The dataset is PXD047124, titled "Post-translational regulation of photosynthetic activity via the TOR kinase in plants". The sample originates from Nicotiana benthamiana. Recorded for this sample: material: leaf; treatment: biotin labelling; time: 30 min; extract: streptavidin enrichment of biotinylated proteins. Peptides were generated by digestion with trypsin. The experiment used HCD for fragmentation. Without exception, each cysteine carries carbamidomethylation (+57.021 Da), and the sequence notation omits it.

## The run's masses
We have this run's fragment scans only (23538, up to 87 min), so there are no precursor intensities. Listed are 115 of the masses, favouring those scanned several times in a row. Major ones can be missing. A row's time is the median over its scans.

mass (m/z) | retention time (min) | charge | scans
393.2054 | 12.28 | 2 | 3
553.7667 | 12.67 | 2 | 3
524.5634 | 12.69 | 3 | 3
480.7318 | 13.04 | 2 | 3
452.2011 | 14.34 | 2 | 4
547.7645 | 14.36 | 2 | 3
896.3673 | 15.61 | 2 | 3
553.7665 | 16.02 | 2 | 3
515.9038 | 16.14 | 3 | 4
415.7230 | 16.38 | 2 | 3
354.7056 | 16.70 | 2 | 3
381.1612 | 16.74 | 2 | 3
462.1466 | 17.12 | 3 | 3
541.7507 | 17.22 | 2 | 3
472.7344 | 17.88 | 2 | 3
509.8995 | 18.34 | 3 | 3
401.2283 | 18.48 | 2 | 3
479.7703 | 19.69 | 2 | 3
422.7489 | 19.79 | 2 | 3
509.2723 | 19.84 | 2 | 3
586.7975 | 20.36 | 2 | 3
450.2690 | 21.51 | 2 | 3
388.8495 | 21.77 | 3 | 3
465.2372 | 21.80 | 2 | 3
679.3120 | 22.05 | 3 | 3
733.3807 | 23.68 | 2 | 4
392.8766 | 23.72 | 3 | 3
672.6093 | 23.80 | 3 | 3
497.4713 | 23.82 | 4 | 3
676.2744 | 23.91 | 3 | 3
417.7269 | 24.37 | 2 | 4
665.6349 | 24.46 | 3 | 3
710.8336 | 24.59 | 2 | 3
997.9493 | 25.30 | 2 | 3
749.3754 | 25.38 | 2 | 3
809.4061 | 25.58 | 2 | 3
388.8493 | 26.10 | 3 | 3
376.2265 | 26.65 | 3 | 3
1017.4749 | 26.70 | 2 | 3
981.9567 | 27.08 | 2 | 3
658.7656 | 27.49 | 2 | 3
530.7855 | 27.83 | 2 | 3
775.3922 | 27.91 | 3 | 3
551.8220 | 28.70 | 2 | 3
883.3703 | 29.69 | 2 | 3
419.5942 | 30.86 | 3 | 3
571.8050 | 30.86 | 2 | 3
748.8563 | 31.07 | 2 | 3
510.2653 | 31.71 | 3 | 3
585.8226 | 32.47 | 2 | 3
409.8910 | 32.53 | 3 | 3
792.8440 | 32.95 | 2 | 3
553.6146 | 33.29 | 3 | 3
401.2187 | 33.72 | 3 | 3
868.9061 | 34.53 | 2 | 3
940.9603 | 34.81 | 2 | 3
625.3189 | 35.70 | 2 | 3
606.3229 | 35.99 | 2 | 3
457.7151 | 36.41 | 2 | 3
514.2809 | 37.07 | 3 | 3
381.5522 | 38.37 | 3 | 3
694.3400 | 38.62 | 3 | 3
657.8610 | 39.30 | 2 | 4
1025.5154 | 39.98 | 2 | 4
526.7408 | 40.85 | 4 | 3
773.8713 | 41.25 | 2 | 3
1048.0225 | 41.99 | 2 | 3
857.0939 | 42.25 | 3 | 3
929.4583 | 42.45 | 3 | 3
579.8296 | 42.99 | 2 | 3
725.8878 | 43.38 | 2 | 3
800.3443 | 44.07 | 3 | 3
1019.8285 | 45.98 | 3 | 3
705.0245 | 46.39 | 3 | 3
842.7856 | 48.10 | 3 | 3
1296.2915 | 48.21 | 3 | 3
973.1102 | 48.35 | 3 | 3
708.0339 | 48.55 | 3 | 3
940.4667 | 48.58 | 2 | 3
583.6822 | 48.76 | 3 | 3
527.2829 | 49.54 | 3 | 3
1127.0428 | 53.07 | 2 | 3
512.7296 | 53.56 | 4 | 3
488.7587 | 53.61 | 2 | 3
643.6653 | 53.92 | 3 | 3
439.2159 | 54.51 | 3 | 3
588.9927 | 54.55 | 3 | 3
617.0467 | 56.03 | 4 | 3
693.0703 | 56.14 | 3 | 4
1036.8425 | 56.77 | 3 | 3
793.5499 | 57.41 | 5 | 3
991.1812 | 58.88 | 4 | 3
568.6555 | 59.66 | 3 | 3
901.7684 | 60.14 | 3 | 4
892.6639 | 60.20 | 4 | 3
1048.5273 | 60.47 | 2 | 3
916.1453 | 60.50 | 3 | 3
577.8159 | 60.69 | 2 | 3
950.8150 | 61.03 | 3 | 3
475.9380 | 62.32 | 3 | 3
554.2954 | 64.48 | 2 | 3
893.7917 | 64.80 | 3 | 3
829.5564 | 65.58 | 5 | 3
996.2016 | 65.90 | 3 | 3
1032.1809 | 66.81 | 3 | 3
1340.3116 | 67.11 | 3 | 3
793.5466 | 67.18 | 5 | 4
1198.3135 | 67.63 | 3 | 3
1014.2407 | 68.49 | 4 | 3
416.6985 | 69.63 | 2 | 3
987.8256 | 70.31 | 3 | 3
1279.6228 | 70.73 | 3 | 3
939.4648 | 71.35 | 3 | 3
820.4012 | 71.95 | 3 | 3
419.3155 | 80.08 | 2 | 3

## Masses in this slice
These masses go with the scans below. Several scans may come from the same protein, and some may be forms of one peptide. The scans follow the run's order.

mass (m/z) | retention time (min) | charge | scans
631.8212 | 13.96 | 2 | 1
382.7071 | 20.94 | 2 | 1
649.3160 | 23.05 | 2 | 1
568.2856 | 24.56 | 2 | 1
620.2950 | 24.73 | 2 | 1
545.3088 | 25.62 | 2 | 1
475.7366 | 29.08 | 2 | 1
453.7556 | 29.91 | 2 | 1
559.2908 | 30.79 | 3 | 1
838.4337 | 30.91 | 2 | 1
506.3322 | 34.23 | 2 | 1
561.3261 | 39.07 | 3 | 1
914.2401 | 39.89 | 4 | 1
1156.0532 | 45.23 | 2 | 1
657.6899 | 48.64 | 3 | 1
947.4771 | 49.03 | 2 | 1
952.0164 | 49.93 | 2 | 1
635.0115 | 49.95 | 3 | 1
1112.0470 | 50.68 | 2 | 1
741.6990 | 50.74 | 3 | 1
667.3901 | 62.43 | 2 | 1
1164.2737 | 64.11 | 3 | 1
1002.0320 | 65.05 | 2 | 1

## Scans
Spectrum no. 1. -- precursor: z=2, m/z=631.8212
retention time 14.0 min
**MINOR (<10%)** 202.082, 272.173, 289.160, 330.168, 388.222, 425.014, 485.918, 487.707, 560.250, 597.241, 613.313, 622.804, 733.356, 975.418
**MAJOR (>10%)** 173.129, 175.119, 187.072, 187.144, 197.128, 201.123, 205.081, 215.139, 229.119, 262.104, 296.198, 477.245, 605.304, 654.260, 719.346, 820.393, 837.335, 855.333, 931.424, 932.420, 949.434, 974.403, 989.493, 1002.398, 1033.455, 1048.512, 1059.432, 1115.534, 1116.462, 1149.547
Interpretation: LTVETNQSTNR
Confidence: 0.99
Protein: Clathrin light chain (LOC104237268, A0A1U7XC68, Nicotiana sylvestris)
Interpreted peaks:
int TV-CO: 173.13
y(1): 175.12
a(2): 187.14
b(2)-H2O: 197.13
int TV: 201.12
b(2): 215.14
int VE: 229.12
y(2): 289.16
b(3)-H2O: 296.20
int TVE: 330.17
y(4): 477.25
y(5): 605.30
p-H2O²⁺: 622.80
y(6): 719.35
y(7): 820.39
y(8)-H2O: 931.42
y(8)-NH3: 932.42
y(8): 949.43
y(9): 1048.51
y(10): 1149.55

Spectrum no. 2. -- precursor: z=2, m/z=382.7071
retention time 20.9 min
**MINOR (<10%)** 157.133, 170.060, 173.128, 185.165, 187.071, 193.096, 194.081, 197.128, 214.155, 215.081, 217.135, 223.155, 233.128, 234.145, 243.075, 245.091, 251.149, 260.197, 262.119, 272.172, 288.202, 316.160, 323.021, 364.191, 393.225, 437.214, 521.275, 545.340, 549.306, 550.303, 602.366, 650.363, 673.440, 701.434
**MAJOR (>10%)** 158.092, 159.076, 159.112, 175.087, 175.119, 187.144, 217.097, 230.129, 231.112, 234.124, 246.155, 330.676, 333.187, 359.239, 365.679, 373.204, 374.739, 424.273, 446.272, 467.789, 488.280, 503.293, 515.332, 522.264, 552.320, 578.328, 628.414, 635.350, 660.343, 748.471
Interpretation: NFGLGTR
Confidence: 0.99
Protein: a variant or close relative of leucine--tRNA ligase (LOC107805395, A0A1S4B7I8, Nicotiana tabacum)
Interpreted peaks:
y(1)-NH3: 158.09
y(1): 175.12
a(2): 234.12
b(2)-NH3: 245.09
b(2): 262.12
y(3)-NH3: 316.16
y(3): 333.19
y(4): 446.27
y(5): 503.29
y(6): 650.36

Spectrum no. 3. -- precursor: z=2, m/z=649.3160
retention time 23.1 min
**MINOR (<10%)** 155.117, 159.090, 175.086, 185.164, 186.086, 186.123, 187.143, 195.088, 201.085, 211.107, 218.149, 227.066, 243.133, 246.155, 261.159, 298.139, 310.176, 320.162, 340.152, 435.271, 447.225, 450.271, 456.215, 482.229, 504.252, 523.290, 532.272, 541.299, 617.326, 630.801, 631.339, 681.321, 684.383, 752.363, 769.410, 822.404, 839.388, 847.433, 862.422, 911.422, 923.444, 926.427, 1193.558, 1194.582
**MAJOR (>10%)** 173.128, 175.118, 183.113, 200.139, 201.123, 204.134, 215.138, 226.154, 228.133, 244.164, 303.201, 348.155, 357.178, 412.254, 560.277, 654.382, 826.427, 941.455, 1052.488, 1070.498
Interpretation: NLEDGDIEPAPK
Confidence: 0.99
Protein: Probable importin-7 homolog (LOC104242680, A0A1U7Y280, Nicotiana sylvestris)
Interpreted peaks:
a(2): 200.14
b(2)-NH3: 211.11
int LE-CO: 215.14
y(2)-H2O: 226.15
b(2): 228.13
int LE: 243.13
y(2): 244.16
int EPA: 298.14
b(3)-NH3: 340.15
b(3): 357.18
y(4): 412.25
y(5)-H2O: 523.29
y(5): 541.30
y(6): 654.38
y(7): 769.41
y(8): 826.43
y(9)-H2O: 923.44
y(9): 941.46
y(10)-H2O: 1052.49
y(10): 1070.50

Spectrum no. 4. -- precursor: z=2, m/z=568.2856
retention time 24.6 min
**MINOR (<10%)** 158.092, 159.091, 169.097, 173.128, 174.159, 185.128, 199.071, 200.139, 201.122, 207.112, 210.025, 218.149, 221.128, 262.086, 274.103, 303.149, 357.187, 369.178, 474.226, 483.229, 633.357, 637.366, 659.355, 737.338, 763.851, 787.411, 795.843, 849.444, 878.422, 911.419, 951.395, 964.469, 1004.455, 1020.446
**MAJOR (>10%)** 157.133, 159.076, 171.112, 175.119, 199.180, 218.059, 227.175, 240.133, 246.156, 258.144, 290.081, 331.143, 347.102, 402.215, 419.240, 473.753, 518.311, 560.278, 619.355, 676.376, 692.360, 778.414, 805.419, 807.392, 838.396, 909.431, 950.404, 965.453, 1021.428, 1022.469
Interpretation: IGCEGTVPFR
Confidence: 0.90
Protein: Protease Do-like 2, chloroplastic (LOC104223534, A0A1U7W3W5, Nicotiana sylvestris)
Interpreted peaks:
y(1)-NH3: 158.09
int GT: 159.08
b(2): 171.11
int TV-CO: 173.13
y(1): 175.12
int TV: 201.12
int GC: 218.06
int GTV-H2O: 240.13
int GTV: 258.14
int CE-CO: 262.09
int CE: 290.08
a(3): 303.15
b(3): 331.14
int GCE: 347.10
y(3)-NH3: 402.22
y(3): 419.24
y(8)-H2O²⁺: 474.23
y(8)²⁺: 483.23
y(4): 518.31
y(5): 619.36
y(6)-NH3: 659.36
y(6): 676.38
y(7)-H2O: 787.41
y(7): 805.42
y(8): 965.45
y(9)-H2O: 1004.46
y(9): 1022.47

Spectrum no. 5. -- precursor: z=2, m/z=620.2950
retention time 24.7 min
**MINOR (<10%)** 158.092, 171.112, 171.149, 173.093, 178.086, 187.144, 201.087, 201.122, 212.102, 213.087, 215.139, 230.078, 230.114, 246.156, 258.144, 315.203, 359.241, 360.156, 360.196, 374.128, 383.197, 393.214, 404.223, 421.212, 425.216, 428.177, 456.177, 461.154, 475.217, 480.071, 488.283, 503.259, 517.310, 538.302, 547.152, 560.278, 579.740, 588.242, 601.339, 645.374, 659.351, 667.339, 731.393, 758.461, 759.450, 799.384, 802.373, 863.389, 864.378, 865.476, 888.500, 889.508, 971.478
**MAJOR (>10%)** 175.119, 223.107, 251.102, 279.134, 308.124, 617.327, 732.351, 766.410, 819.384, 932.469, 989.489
Interpretation: SYGLSDEEIAR
Confidence: 0.99
Protein: leucine--tRNA ligase (LOC107805395, A0A1S4B7I8, Nicotiana tabacum)
Interpreted peaks:
y(1)-NH3: 158.09
int GL: 171.11
y(1): 175.12
int LS: 201.12
a(2): 223.11
y(2): 246.16
b(2): 251.10
int GLS: 258.14
b(3): 308.12
y(3): 359.24
a(4): 393.21
b(4): 421.21
int SDEE: 461.15
y(4): 488.28
y(5): 617.33
y(6): 732.35
y(7): 819.38
y(8): 932.47
y(9)-H2O: 971.48
y(9): 989.49

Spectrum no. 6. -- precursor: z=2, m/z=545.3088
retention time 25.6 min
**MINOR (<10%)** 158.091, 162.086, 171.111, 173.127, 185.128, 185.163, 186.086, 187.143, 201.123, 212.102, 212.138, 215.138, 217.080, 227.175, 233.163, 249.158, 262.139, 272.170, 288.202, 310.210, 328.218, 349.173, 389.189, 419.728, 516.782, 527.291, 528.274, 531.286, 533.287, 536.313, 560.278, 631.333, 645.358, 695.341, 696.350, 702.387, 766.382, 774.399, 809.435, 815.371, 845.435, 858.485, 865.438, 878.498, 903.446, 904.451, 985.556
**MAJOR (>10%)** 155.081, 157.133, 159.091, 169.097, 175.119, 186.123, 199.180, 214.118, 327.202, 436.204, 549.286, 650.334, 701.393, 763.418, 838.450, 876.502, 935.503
Interpretation: NVIITISSDK
Confidence: 0.99
Protein: ATP synthase subunit gamma, mitochondrial (LOC104233107, A0A1U7X1K6, Nicotiana sylvestris)
Interpreted peaks:
int IS-CO: 173.13
a(2): 186.12
int IT-CO: 187.14
int II-CO: 199.18
int IS: 201.12
b(2): 214.12
int IT: 215.14
int II: 227.18
y(2): 262.14
b(3): 327.20
y(3): 349.17
y(4): 436.20
y(5): 549.29
y(6): 650.33
y(7): 763.42
y(8)-H2O: 858.49
y(8): 876.50

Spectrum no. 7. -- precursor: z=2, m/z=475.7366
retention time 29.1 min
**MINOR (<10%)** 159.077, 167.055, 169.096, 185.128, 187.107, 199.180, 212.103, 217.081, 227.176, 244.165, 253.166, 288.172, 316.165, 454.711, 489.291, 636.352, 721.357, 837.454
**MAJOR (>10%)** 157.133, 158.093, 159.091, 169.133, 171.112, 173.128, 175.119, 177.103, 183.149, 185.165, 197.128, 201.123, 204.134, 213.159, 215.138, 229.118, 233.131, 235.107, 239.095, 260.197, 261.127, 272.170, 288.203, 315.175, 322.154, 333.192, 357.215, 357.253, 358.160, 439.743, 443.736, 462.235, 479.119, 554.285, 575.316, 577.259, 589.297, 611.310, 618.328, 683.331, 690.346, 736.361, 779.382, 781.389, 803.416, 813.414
Interpretation: M[+15.9949]ILDEWK
Confidence: 0.99
Protein: Elongation factor 1-gamma 2-like isoform X2 (LOC104224913, A0A1U7W8J3, Nicotiana sylvestris)
Interpreted peaks:
Imm-W: 159.09
b(2)-CH4SO: 197.13
a(2): 233.13
b(2): 261.13
y(2)-NH3: 316.17
y(2): 333.19
int LDE: 358.16
p-CH4SO²⁺: 443.74
y(3): 462.24
b(5)-CH4SO: 554.29
y(4): 577.26
y(5): 690.35

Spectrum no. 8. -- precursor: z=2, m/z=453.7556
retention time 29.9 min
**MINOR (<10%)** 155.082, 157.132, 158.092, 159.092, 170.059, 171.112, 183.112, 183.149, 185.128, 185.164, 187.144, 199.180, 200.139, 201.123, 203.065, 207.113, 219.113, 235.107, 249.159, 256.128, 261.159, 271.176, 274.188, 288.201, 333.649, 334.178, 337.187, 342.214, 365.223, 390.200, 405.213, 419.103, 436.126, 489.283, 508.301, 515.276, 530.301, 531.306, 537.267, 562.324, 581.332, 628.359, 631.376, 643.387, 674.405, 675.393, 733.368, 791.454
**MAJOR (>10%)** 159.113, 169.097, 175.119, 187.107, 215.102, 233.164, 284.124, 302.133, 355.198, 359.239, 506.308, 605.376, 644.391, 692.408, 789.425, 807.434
Interpretation: VDSVFALR
Confidence: 0.99
Protein: Probable importin-7 homolog (LOC104242680, A0A1U7Y280, Nicotiana sylvestris)
Interpreted peaks:
int AL-CO: 157.13
y(1)-NH3: 158.09
y(1): 175.12
int AL: 185.13
a(2): 187.11
int DS: 203.07
b(2): 215.10
int FA: 219.11
y(2)-NH3: 271.18
b(3)-H2O: 284.12
y(2): 288.20
b(3): 302.13
int SVF: 334.18
y(3)-NH3: 342.21
y(3): 359.24
int SVFA: 405.21
y(4)-NH3: 489.28
y(4): 506.31
y(5): 605.38
y(6): 692.41
y(7)-H2O: 789.43
y(7): 807.43

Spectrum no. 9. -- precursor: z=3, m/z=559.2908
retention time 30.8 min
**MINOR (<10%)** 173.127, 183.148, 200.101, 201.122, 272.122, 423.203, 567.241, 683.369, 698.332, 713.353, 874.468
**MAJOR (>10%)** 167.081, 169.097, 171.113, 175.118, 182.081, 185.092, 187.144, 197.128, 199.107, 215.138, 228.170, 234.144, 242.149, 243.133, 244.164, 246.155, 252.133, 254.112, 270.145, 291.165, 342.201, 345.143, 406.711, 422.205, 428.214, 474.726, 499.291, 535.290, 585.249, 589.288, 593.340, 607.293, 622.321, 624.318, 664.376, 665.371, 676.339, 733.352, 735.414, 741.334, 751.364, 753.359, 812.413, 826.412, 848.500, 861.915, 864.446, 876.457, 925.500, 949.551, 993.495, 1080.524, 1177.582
Interpretation: VKPSSPSELESLMGSK
Confidence: 0.99
Protein: Glycine cleavage system H protein (LOC104248742, A0A1U7YX88, Nicotiana sylvestris)
Interpreted peaks:
int PS-H2O: 167.08
int SL-CO: 173.13
int PS: 185.09
int SL: 201.12
int EL-CO: 215.14
b(2): 228.17
y(2): 234.14
int EL: 243.13
int PSS-H2O: 254.11
int PSS: 272.12
y(3): 291.17
b(8)²⁺: 406.71
y(4): 422.21
b(5): 499.29
y(5): 535.29
int PSSPSE: 585.25
y(11)²⁺: 589.29
y(6): 622.32
b(7): 683.37
b(14)-NH3²⁺: 713.35
y(7)-H2O: 733.35
y(7): 751.36
b(8): 812.41
y(8): 864.45
b(9): 925.50
y(9): 993.50
y(10): 1080.52
y(11): 1177.58

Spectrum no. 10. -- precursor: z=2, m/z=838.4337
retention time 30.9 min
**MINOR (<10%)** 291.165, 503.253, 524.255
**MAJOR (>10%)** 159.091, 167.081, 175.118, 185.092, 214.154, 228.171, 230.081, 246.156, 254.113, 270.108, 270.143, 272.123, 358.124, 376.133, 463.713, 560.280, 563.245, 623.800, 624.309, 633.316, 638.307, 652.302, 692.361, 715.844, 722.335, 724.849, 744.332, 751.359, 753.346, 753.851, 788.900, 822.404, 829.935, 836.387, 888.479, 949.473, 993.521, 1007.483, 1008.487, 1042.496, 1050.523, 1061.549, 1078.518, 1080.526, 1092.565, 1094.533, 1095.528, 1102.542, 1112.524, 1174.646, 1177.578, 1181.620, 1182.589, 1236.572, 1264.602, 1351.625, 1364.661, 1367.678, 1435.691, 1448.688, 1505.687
The same neutral mass as scan 9, in a different charge state and at about the same time. Shared peaks include that scan's b(2), y(3), y(7), y(10) and y(11).
Interpretation: VKPSSPSELESLMGSK
Confidence: 0.99
Protein: Glycine cleavage system H protein (LOC104248742, A0A1U7YX88, Nicotiana sylvestris)
Interpreted peaks:
b(2): 228.17
int PSS-H2O: 254.11
int PSS: 272.12
y(3): 291.17
y(12)-H2O²⁺: 623.80
y(14)-H2O²⁺: 715.84
y(14)²⁺: 724.85
y(7): 751.36
y(15)²⁺: 788.90
y(10): 1080.53
y(11): 1177.58
y(12): 1264.60
y(13): 1351.63
b(13)-H2O: 1367.68
y(14): 1448.69

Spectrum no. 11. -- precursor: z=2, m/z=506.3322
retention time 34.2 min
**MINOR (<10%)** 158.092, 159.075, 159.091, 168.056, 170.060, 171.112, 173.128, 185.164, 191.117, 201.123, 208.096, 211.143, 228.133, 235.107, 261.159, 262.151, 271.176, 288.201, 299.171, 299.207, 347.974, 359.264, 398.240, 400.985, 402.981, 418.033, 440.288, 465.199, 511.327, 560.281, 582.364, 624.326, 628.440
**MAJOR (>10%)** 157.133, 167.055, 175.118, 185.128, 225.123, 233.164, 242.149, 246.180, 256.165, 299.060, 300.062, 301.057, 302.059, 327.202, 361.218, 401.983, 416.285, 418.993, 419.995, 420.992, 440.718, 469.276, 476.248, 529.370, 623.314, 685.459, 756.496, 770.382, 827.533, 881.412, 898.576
Interpretation: LAAAGVLGIVK
Confidence: 0.99
Protein: Phosphotransferase (LOC104226913, A0A1U7WSV0, Nicotiana sylvestris)
Interpreted peaks:
a(2): 157.13
int LG: 171.11
b(2): 185.13
int AGV: 228.13
y(2): 246.18
b(3): 256.17
int AAGV: 299.17
a(4): 299.21
b(4): 327.20
y(3): 359.26
y(4): 416.29
y(5): 529.37
y(6): 628.44
y(7): 685.46
y(8): 756.50
y(9): 827.53
y(10): 898.58

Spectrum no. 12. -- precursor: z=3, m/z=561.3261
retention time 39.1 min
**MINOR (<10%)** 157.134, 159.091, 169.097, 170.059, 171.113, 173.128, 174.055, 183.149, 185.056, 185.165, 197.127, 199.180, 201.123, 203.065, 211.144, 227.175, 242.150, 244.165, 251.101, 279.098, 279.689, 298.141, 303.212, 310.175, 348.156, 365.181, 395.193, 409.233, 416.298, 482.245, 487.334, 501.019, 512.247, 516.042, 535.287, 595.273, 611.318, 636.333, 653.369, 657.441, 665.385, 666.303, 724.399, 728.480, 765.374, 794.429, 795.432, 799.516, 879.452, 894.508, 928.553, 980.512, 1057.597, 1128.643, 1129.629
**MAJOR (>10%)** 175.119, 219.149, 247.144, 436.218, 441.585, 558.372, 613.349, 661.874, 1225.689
Interpretation: VFIPPAEEAAVAALKR
Confidence: 0.99
Protein: Elongation factor 1-gamma 2-like isoform X2 (LOC104224913, A0A1U7W8J3, Nicotiana sylvestris)
Interpreted peaks:
int PA: 169.10
int AV: 171.11
y(1): 175.12
int IP-CO: 183.15
int IP: 211.14
a(2): 219.15
int AAV: 242.15
b(2): 247.14
y(5)²⁺: 279.69
int PAE: 298.14
y(2): 303.21
int PPAE: 395.19
y(3): 416.30
y(13)³⁺: 441.59
y(4): 487.33
y(5): 558.37
int PPAEEA: 595.27
y(12)²⁺: 613.35
y(6): 657.44
y(13)²⁺: 661.87
y(7): 728.48
y(8): 799.52
y(9): 928.55
y(10): 1057.60
y(11): 1128.64
y(12): 1225.69

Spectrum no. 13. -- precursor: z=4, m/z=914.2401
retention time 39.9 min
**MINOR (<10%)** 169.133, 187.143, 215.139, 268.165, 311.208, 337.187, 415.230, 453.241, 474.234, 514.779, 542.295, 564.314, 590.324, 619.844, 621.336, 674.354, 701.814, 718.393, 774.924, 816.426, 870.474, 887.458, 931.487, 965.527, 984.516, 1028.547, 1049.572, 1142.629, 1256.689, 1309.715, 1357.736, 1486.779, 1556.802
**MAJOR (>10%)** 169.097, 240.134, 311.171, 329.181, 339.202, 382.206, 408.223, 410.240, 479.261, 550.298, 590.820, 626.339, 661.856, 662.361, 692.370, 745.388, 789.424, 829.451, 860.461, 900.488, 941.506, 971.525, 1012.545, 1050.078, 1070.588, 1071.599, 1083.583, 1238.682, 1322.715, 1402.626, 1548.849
Interpretation: not identified

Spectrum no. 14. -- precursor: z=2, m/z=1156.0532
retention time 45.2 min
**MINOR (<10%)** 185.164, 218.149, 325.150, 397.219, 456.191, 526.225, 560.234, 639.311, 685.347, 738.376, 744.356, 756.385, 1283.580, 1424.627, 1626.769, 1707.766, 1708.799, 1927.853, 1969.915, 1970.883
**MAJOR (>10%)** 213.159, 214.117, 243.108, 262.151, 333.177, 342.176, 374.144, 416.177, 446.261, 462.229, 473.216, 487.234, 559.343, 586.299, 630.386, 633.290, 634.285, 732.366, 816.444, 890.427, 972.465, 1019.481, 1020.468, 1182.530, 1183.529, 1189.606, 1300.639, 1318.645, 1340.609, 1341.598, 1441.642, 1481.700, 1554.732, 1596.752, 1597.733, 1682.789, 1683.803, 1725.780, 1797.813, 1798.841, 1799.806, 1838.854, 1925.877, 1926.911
Interpretation: VNQMIEDYEPFEGEALLDAK
Confidence: 0.90
Protein: Elongation factor 1-gamma 2-like isoform X2 (LOC104224913, A0A1U7W8J3, Nicotiana sylvestris)
Interpreted peaks:
b(2): 214.12
y(2): 218.15
int NQ: 243.11
b(3)-NH3: 325.15
y(3): 333.18
b(3): 342.18
y(4): 446.26
b(4)-NH3: 456.19
b(4): 473.22
int NQMI: 487.23
y(5): 559.34
int PFEGE: 560.23
b(5): 586.30
y(6): 630.39
y(8): 816.44
y(11): 1189.61
y(12)-H2O: 1300.64
y(12): 1318.65
y(13): 1481.70
y(14): 1596.75
y(15)-H2O: 1707.77
y(15): 1725.78
y(16): 1838.85
y(17): 1969.92

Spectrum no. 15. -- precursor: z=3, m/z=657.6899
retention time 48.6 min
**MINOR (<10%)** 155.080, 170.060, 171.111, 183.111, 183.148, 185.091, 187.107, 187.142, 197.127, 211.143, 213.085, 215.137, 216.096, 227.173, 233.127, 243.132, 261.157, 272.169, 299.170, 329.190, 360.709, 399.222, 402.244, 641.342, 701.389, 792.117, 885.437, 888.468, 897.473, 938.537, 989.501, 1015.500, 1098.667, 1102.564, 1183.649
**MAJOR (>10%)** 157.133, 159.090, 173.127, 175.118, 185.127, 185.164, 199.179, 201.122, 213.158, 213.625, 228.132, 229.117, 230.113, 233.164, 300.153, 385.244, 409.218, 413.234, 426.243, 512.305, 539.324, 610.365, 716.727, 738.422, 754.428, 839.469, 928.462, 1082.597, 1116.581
Interpretation: ALDLVEFTGSVTQALPGPR
Confidence: 0.99
Protein: Uncharacterized protein LOC104234638 isoform X1 (LOC104234638, A0A1U7XHW9, Nicotiana sylvestris)
Interpreted peaks:
int PG: 155.08
a(2): 157.13
int VT-CO: 173.13
y(1): 175.12
int VT-H2O: 183.11
int LP-CO: 183.15
b(2): 185.13
int LV-CO: 185.16
int SV: 187.11
int VT: 201.12
int LP: 211.14
int LV: 213.16
y(4)²⁺: 213.63
int LD: 229.12
int TQ: 230.11
y(2): 272.17
b(3): 300.15
y(3): 329.19
a(4): 385.24
y(4)-NH3: 409.22
b(4): 413.23
y(4): 426.24
b(5): 512.31
y(5): 539.32
y(6): 610.37
b(6): 641.34
y(7): 738.42
y(8): 839.47
b(9)-H2O: 928.46
y(9): 938.54
b(10)-H2O: 1015.50
y(11): 1082.60

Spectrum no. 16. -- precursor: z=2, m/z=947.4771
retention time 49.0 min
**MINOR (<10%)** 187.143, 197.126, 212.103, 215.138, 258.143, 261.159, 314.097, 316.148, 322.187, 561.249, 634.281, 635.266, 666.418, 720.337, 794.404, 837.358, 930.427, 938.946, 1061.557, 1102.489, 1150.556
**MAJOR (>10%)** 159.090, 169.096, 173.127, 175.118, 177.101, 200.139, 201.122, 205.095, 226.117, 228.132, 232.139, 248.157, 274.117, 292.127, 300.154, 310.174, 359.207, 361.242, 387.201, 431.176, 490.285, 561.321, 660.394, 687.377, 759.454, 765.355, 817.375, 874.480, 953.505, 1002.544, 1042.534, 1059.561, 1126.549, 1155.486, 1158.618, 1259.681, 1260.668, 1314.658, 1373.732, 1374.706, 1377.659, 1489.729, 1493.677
Interpretation: GFSIDDTVGQDVVAELTK
Confidence: 0.99
Protein: Phosphotransferase (LOC104226913, A0A1U7WSV0, Nicotiana sylvestris)
Interpreted peaks:
int SI-CO: 173.13
a(2): 177.10
int LT-CO: 187.14
int LT-H2O: 197.13
int SI: 201.12
b(2): 205.10
int LT: 215.14
y(2): 248.16
int TVG: 258.14
b(3)-H2O: 274.12
b(3): 292.13
int VAE: 300.15
int SID: 316.15
y(3): 361.24
b(4)-H2O: 387.20
int SIDD: 431.18
y(4): 490.29
y(5): 561.32
b(6): 635.27
y(6): 660.39
y(7): 759.45
b(8)-H2O: 817.38
y(8): 874.48
p-NH3²⁺: 938.95
y(9): 1002.54
y(10)-NH3: 1042.53
y(10): 1059.56
y(11): 1158.62
y(12): 1259.68
y(13): 1374.71
y(14): 1489.73

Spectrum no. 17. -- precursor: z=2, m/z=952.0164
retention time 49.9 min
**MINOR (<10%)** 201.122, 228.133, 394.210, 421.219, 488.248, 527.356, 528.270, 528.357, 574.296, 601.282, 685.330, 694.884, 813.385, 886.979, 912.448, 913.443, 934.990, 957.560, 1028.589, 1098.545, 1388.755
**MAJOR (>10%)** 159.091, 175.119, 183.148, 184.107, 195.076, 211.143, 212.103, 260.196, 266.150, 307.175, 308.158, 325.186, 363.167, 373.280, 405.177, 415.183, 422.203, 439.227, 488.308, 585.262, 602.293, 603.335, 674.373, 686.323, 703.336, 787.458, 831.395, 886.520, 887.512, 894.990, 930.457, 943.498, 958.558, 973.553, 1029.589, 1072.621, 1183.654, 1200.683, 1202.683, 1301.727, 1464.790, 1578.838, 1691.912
Interpretation: NPLNYTQVSVIADDILK
Confidence: 0.99
Protein: ATP synthase subunit gamma, mitochondrial (LOC104233107, A0A1U7X1K6, Nicotiana sylvestris)
Interpreted peaks:
int PL-CO: 183.15
a(2): 184.11
b(2)-NH3: 195.08
int PL: 211.14
b(2): 212.10
int LN: 228.13
y(2): 260.20
b(3)-H2O: 307.18
b(3)-NH3: 308.16
b(3): 325.19
y(3): 373.28
int IADD: 415.18
b(4)-H2O: 421.22
b(4)-NH3: 422.20
b(4): 439.23
int PLNY: 488.25
y(4): 488.31
a(5): 574.30
b(5)-NH3: 585.26
b(5): 602.29
y(5): 603.34
y(6): 674.37
b(6)-H2O: 685.33
b(6)-NH3: 686.32
b(6): 703.34
y(7): 787.46
b(7)-H2O: 813.39
b(7): 831.40
y(8): 886.52
y(16)²⁺: 894.99
b(8)-H2O: 912.45
b(8)-NH3: 913.44
b(8): 930.46
p-NH3²⁺: 943.50
y(9): 973.55
y(10): 1072.62
b(10)-H2O: 1098.55
y(11)-NH3: 1183.65
y(11): 1200.68
y(12): 1301.73
y(13): 1464.79
y(14): 1578.84
y(15): 1691.91

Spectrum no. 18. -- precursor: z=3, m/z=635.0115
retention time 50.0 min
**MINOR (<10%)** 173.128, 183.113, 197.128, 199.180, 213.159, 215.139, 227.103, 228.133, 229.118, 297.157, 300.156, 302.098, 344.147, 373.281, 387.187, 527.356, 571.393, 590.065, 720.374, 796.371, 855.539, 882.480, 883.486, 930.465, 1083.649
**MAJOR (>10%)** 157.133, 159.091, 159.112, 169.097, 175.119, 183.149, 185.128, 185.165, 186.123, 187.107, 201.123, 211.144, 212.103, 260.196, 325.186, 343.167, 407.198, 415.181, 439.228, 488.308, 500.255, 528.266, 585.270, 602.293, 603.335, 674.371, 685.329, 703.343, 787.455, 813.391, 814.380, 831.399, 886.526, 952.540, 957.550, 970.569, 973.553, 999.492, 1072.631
The same neutral mass as scan 17, in a different charge state and at about the same time. Recurring here: that scan's y(3), y(4), y(5), y(6), y(7), y(8), y(9) and y(10).
Interpretation: NPLNYTQVSVIADDILK
Confidence: 0.95
Protein: ATP synthase subunit gamma, mitochondrial (LOC104233107, A0A1U7X1K6, Nicotiana sylvestris)
Interpreted peaks:
int IA-CO: 157.13
int VS-CO: 159.11
int VS-H2O: 169.10
int PL-CO: 183.15
int IA: 185.13
int VI-CO: 185.17
int VS: 187.11
int DI-CO: 201.12
int PL: 211.14
b(2): 212.10
int VI: 213.16
int LN: 228.13
int DI: 229.12
y(2): 260.20
int IAD: 300.16
int ADD: 302.10
b(3): 325.19
int DDI: 344.15
y(3): 373.28
int IADD: 415.18
b(4): 439.23
y(4): 488.31
b(5)-NH3: 585.27
b(5): 602.29
y(5): 603.34
y(6): 674.37
b(6)-H2O: 685.33
b(6): 703.34
y(7): 787.46
b(7)-H2O: 813.39
b(7): 831.40
y(8): 886.53
b(8): 930.47
y(9): 973.55
b(9)-H2O: 999.49
y(10): 1072.63

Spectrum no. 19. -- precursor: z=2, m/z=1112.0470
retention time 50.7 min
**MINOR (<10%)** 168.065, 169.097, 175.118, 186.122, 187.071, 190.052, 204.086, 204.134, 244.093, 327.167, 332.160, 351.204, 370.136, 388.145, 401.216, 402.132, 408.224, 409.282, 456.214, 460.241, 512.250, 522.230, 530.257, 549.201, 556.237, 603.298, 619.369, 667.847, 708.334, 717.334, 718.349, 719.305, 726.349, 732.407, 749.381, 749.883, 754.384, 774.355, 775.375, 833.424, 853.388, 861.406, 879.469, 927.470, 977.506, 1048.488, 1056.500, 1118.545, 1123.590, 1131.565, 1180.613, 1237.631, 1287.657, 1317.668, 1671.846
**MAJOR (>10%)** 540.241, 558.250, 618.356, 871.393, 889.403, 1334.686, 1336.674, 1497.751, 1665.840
Interpretation: GLGGSGEPAYPGGPFFNPLGFGK
Confidence: 0.99
Protein: Chlorophyll a-b binding protein, chloroplastic (LOC104232431, A0A1U7WVM3, Nicotiana sylvestris)
Interpreted peaks:
int PA: 169.10
y(2)-H2O: 186.12
int GE: 187.07
y(2): 204.13
int PAY: 332.16
y(3): 351.20
y(4): 408.22
a(7): 530.26
b(7)-H2O: 540.24
b(7): 558.25
y(6): 618.36
y(13)²⁺: 667.85
b(9)-H2O: 708.33
y(7): 732.41
y(14)²⁺: 749.38
y(14)²⁺ 13C: 749.88
y(16)²⁺: 833.42
a(10): 861.41
b(10)-H2O: 871.39
y(8): 879.47
b(10): 889.40
y(10): 1123.59
y(11): 1180.61
y(12): 1237.63
y(13)-NH3: 1317.67
y(13): 1334.69
y(14): 1497.75
y(16): 1665.84

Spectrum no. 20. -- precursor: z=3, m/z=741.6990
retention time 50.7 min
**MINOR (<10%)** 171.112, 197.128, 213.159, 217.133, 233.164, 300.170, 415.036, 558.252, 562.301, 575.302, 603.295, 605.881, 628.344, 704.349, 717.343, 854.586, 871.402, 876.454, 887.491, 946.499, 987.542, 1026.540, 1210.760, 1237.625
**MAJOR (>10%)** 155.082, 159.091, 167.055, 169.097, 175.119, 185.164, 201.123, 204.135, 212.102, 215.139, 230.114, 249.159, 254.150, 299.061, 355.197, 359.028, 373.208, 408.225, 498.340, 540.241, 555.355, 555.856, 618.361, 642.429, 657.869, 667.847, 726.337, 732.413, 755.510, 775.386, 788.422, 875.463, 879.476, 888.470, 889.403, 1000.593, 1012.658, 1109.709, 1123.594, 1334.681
The same neutral mass as scan 19, in a different charge state and at about the same time. Shared peaks include that scan's y(4), y(6), y(7), y(8), y(10), y(12), y(13) and y(13)²⁺.
Interpretation: GLGGSGEPAYPGGPFFNPLGFGK
Confidence: 0.99
Protein: Chlorophyll a-b binding protein, chloroplastic (LOC104232431, A0A1U7WVM3, Nicotiana sylvestris)
Interpreted peaks:
b(2): 171.11
y(2): 204.14
int PGG: 212.10
y(4): 408.23
b(7)-H2O: 540.24
b(7): 558.25
y(10)²⁺: 562.30
int PFFNP: 603.30
y(6): 618.36
y(13)²⁺: 667.85
b(9): 726.34
y(7): 732.41
b(10)-H2O: 871.40
y(8): 879.48
b(10): 889.40
y(9): 1026.54
y(10): 1123.59
y(12): 1237.63
y(13): 1334.68

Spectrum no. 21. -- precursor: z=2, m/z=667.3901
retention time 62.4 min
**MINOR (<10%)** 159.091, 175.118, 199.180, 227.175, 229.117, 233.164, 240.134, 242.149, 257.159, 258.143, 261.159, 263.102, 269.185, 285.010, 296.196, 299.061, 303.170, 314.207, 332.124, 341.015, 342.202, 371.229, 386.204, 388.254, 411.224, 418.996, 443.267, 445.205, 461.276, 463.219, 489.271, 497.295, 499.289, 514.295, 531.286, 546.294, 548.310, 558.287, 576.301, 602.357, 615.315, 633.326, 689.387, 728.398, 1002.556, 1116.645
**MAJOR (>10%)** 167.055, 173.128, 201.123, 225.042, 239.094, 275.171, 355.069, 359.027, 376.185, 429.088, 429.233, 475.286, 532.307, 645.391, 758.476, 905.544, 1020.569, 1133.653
Interpretation: SLLDFILGSLQK
Confidence: 0.99
Protein: Uncharacterized protein LOC104215578 (LOC104215578, A0A1U7VMY0, Nicotiana sylvestris)
Interpreted peaks:
a(2): 173.13
int LL-CO: 199.18
b(2): 201.12
int LL: 227.18
int LD: 229.12
int FI-CO: 233.16
int LQ: 242.15
y(2)-H2O: 257.16
y(2)-NH3: 258.14
int FI: 261.16
int DF: 263.10
y(2): 275.17
b(3)-H2O: 296.20
b(3): 314.21
int LLD: 342.20
y(3)-NH3: 371.23
int LDF: 376.19
int GSLQ: 386.20
y(3): 388.25
b(4)-H2O: 411.22
b(4): 429.23
y(4): 475.29
int LLDF: 489.27
y(5)-H2O: 514.30
y(5): 532.31
a(5): 548.31
b(5)-H2O: 558.29
b(5): 576.30
y(6): 645.39
b(6): 689.39
y(7): 758.48
y(8): 905.54
y(9)-H2O: 1002.56
y(9): 1020.57
y(10): 1133.65

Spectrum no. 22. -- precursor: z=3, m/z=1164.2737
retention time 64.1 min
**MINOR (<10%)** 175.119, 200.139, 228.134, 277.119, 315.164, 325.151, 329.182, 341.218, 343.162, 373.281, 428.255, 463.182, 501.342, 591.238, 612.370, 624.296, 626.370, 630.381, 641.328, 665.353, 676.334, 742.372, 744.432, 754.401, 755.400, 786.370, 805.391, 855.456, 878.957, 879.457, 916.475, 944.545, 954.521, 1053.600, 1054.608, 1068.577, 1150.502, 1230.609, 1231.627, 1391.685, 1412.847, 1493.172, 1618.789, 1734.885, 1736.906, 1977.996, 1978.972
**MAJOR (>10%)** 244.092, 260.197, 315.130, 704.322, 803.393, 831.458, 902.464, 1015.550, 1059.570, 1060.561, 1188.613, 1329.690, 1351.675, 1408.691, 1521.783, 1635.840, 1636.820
Interpretation: FEGEQIVVLSQVLANEVNIGYEDISNEQILK
Confidence: 0.99
Protein: Protease Do-like 2, chloroplastic (LOC104223534, A0A1U7W3W5, Nicotiana sylvestris)
Interpreted peaks:
int QV-CO: 200.14
int QV: 228.13
int NE: 244.09
y(2): 260.20
b(2): 277.12
int GEQ: 315.13
int SQV: 315.16
int NEV-H2O: 325.15
int LSQ: 329.18
int QIV: 341.22
int NEV: 343.16
y(3): 373.28
b(4): 463.18
y(4): 501.34
b(5): 591.24
y(5)-H2O: 612.37
y(5): 630.38
y(11)²⁺: 676.33
b(6): 704.32
y(6): 744.43
b(7)-NH3: 786.37
b(7): 803.39
y(7): 831.46
b(8): 902.46
y(8): 944.55
b(9): 1015.55
y(9): 1059.57
y(10): 1188.61
b(12): 1329.69
y(11): 1351.68
y(12)-NH3: 1391.69
y(12): 1408.69
y(13): 1521.78
y(14)-NH3: 1618.79
y(14): 1635.84
y(15): 1734.89
y(17): 1978.00

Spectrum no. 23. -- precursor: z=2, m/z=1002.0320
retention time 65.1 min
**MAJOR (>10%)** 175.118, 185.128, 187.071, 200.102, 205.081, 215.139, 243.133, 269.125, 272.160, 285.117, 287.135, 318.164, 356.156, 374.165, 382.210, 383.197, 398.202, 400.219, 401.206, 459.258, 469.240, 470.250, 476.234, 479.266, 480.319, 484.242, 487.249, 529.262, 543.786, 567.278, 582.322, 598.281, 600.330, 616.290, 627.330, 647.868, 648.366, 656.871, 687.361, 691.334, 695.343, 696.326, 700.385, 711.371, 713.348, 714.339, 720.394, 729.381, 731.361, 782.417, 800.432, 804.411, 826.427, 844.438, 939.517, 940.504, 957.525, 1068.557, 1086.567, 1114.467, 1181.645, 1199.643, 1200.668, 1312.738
Interpretation: QASITTELIEIISGASALEG
Confidence: 0.99
Protein: ATP synthase subunit gamma, mitochondrial (LOC104233107, A0A1U7X1K6, Nicotiana sylvestris)
Interpreted peaks:
int AL: 185.13
y(2)-H2O: 187.07
b(2): 200.10
y(2): 205.08
int IT: 215.14
int EL: 243.13
b(3)-H2O: 269.13
int ASI: 272.16
b(3): 287.14
y(3): 318.16
b(4)-H2O: 382.21
b(4)-NH3: 383.20
b(4): 400.22
int SALE: 401.21
y(5): 476.23
b(5)-NH3: 484.24
y(6)-H2O: 529.26
y(8): 691.33
b(7)-H2O: 713.35
b(7)-NH3: 714.34
b(7): 731.36
y(9): 804.41
b(8)-H2O: 826.43
b(8): 844.44
b(9)-H2O: 939.52
b(9)-NH3: 940.50
b(9): 957.53
b(10)-H2O: 1068.56
b(10): 1086.57
b(11)-H2O: 1181.65
b(11): 1199.64
b(12): 1312.74

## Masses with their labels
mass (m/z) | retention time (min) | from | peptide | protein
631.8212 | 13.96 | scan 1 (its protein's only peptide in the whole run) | LTVETNQSTNR | Clathrin light chain (A0A1U7XC68) (rests on one peptide)
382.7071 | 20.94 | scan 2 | NFGLGTR | a variant or close relative of leucine--tRNA ligase (A0A1S4B7I8)
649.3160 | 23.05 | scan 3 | NLEDGDIEPAPK | Probable importin-7 homolog (A0A1U7Y280)
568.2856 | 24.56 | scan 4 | IGCEGTVPFR | Protease Do-like 2, chloroplastic (A0A1U7W3W5)
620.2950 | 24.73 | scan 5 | SYGLSDEEIAR | leucine--tRNA ligase (A0A1S4B7I8)
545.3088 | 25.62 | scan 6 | NVIITISSDK | ATP synthase subunit gamma, mitochondrial (A0A1U7X1K6)
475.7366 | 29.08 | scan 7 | M[+15.9949]ILDEWK | Elongation factor 1-gamma 2-like isoform X2 (A0A1U7W8J3)
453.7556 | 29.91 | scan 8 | VDSVFALR | Probable importin-7 homolog (A0A1U7Y280)
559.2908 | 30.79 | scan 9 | VKPSSPSELESLMGSK | Glycine cleavage system H protein (A0A1U7YX88)
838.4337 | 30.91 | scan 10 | VKPSSPSELESLMGSK | Glycine cleavage system H protein (A0A1U7YX88)
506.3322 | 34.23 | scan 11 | LAAAGVLGIVK | Phosphotransferase (A0A1U7WSV0)
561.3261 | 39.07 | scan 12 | VFIPPAEEAAVAALKR | Elongation factor 1-gamma 2-like isoform X2 (A0A1U7W8J3)
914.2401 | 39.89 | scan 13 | unlabelled | -
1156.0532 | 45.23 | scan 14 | VNQMIEDYEPFEGEALLDAK | Elongation factor 1-gamma 2-like isoform X2 (A0A1U7W8J3)
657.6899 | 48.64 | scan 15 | ALDLVEFTGSVTQALPGPR | Uncharacterized protein LOC104234638 isoform X1 (A0A1U7XHW9)
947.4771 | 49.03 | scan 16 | GFSIDDTVGQDVVAELTK | Phosphotransferase (A0A1U7WSV0)
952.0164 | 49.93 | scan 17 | NPLNYTQVSVIADDILK | ATP synthase subunit gamma, mitochondrial (A0A1U7X1K6)
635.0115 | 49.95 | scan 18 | NPLNYTQVSVIADDILK | ATP synthase subunit gamma, mitochondrial (A0A1U7X1K6)
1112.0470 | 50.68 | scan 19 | GLGGSGEPAYPGGPFFNPLGFGK | Chlorophyll a-b binding protein, chloroplastic (A0A1U7WVM3)
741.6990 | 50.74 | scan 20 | GLGGSGEPAYPGGPFFNPLGFGK | Chlorophyll a-b binding protein, chloroplastic (A0A1U7WVM3)
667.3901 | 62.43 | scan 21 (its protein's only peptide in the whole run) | SLLDFILGSLQK | Uncharacterized protein LOC104215578 (A0A1U7VMY0) (rests on one peptide)
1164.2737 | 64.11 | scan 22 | FEGEQIVVLSQVLANEVNIGYEDISNEQILK | Protease Do-like 2, chloroplastic (A0A1U7W3W5)
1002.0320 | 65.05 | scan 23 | QASITTELIEIISGASALEG | ATP synthase subunit gamma, mitochondrial (A0A1U7X1K6)

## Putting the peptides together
- Scans 2 and 5: 2 peptides of leucine--tRNA ligase (LOC107805395, A0A1S4B7I8, Nicotiana tabacum) or of its close relatives.
- Scans 3 and 8: 2 peptides of Probable importin-7 homolog (LOC104242680, A0A1U7Y280, Nicotiana sylvestris). These scans cover residues 518-525 and 737-748 of its 1035 residues.
- Scans 4 and 22: 2 peptides of Protease Do-like 2, chloroplastic (LOC104223534, A0A1U7W3W5, Nicotiana sylvestris). These scans cover residues 391-400 and 494-524 of its 623 residues.
- Scans 6, 17, 18 and 23: 3 peptides of ATP synthase subunit gamma, mitochondrial (LOC104233107, A0A1U7X1K6, Nicotiana sylvestris). These scans cover residues 103-112, 171-187 and 302-321 of its 321 residues.
- Scans 7, 12 and 14: 3 peptides of Elongation factor 1-gamma 2-like isoform X2 (LOC104224913, A0A1U7W8J3, Nicotiana sylvestris). These scans cover residues 121-136, 269-275 and 395-414 of its 417 residues.
- Scans 11 and 16: 2 peptides of Phosphotransferase (LOC104226913, A0A1U7WSV0, Nicotiana sylvestris). These scans cover residues 196-213 and 409-419 of its 497 residues.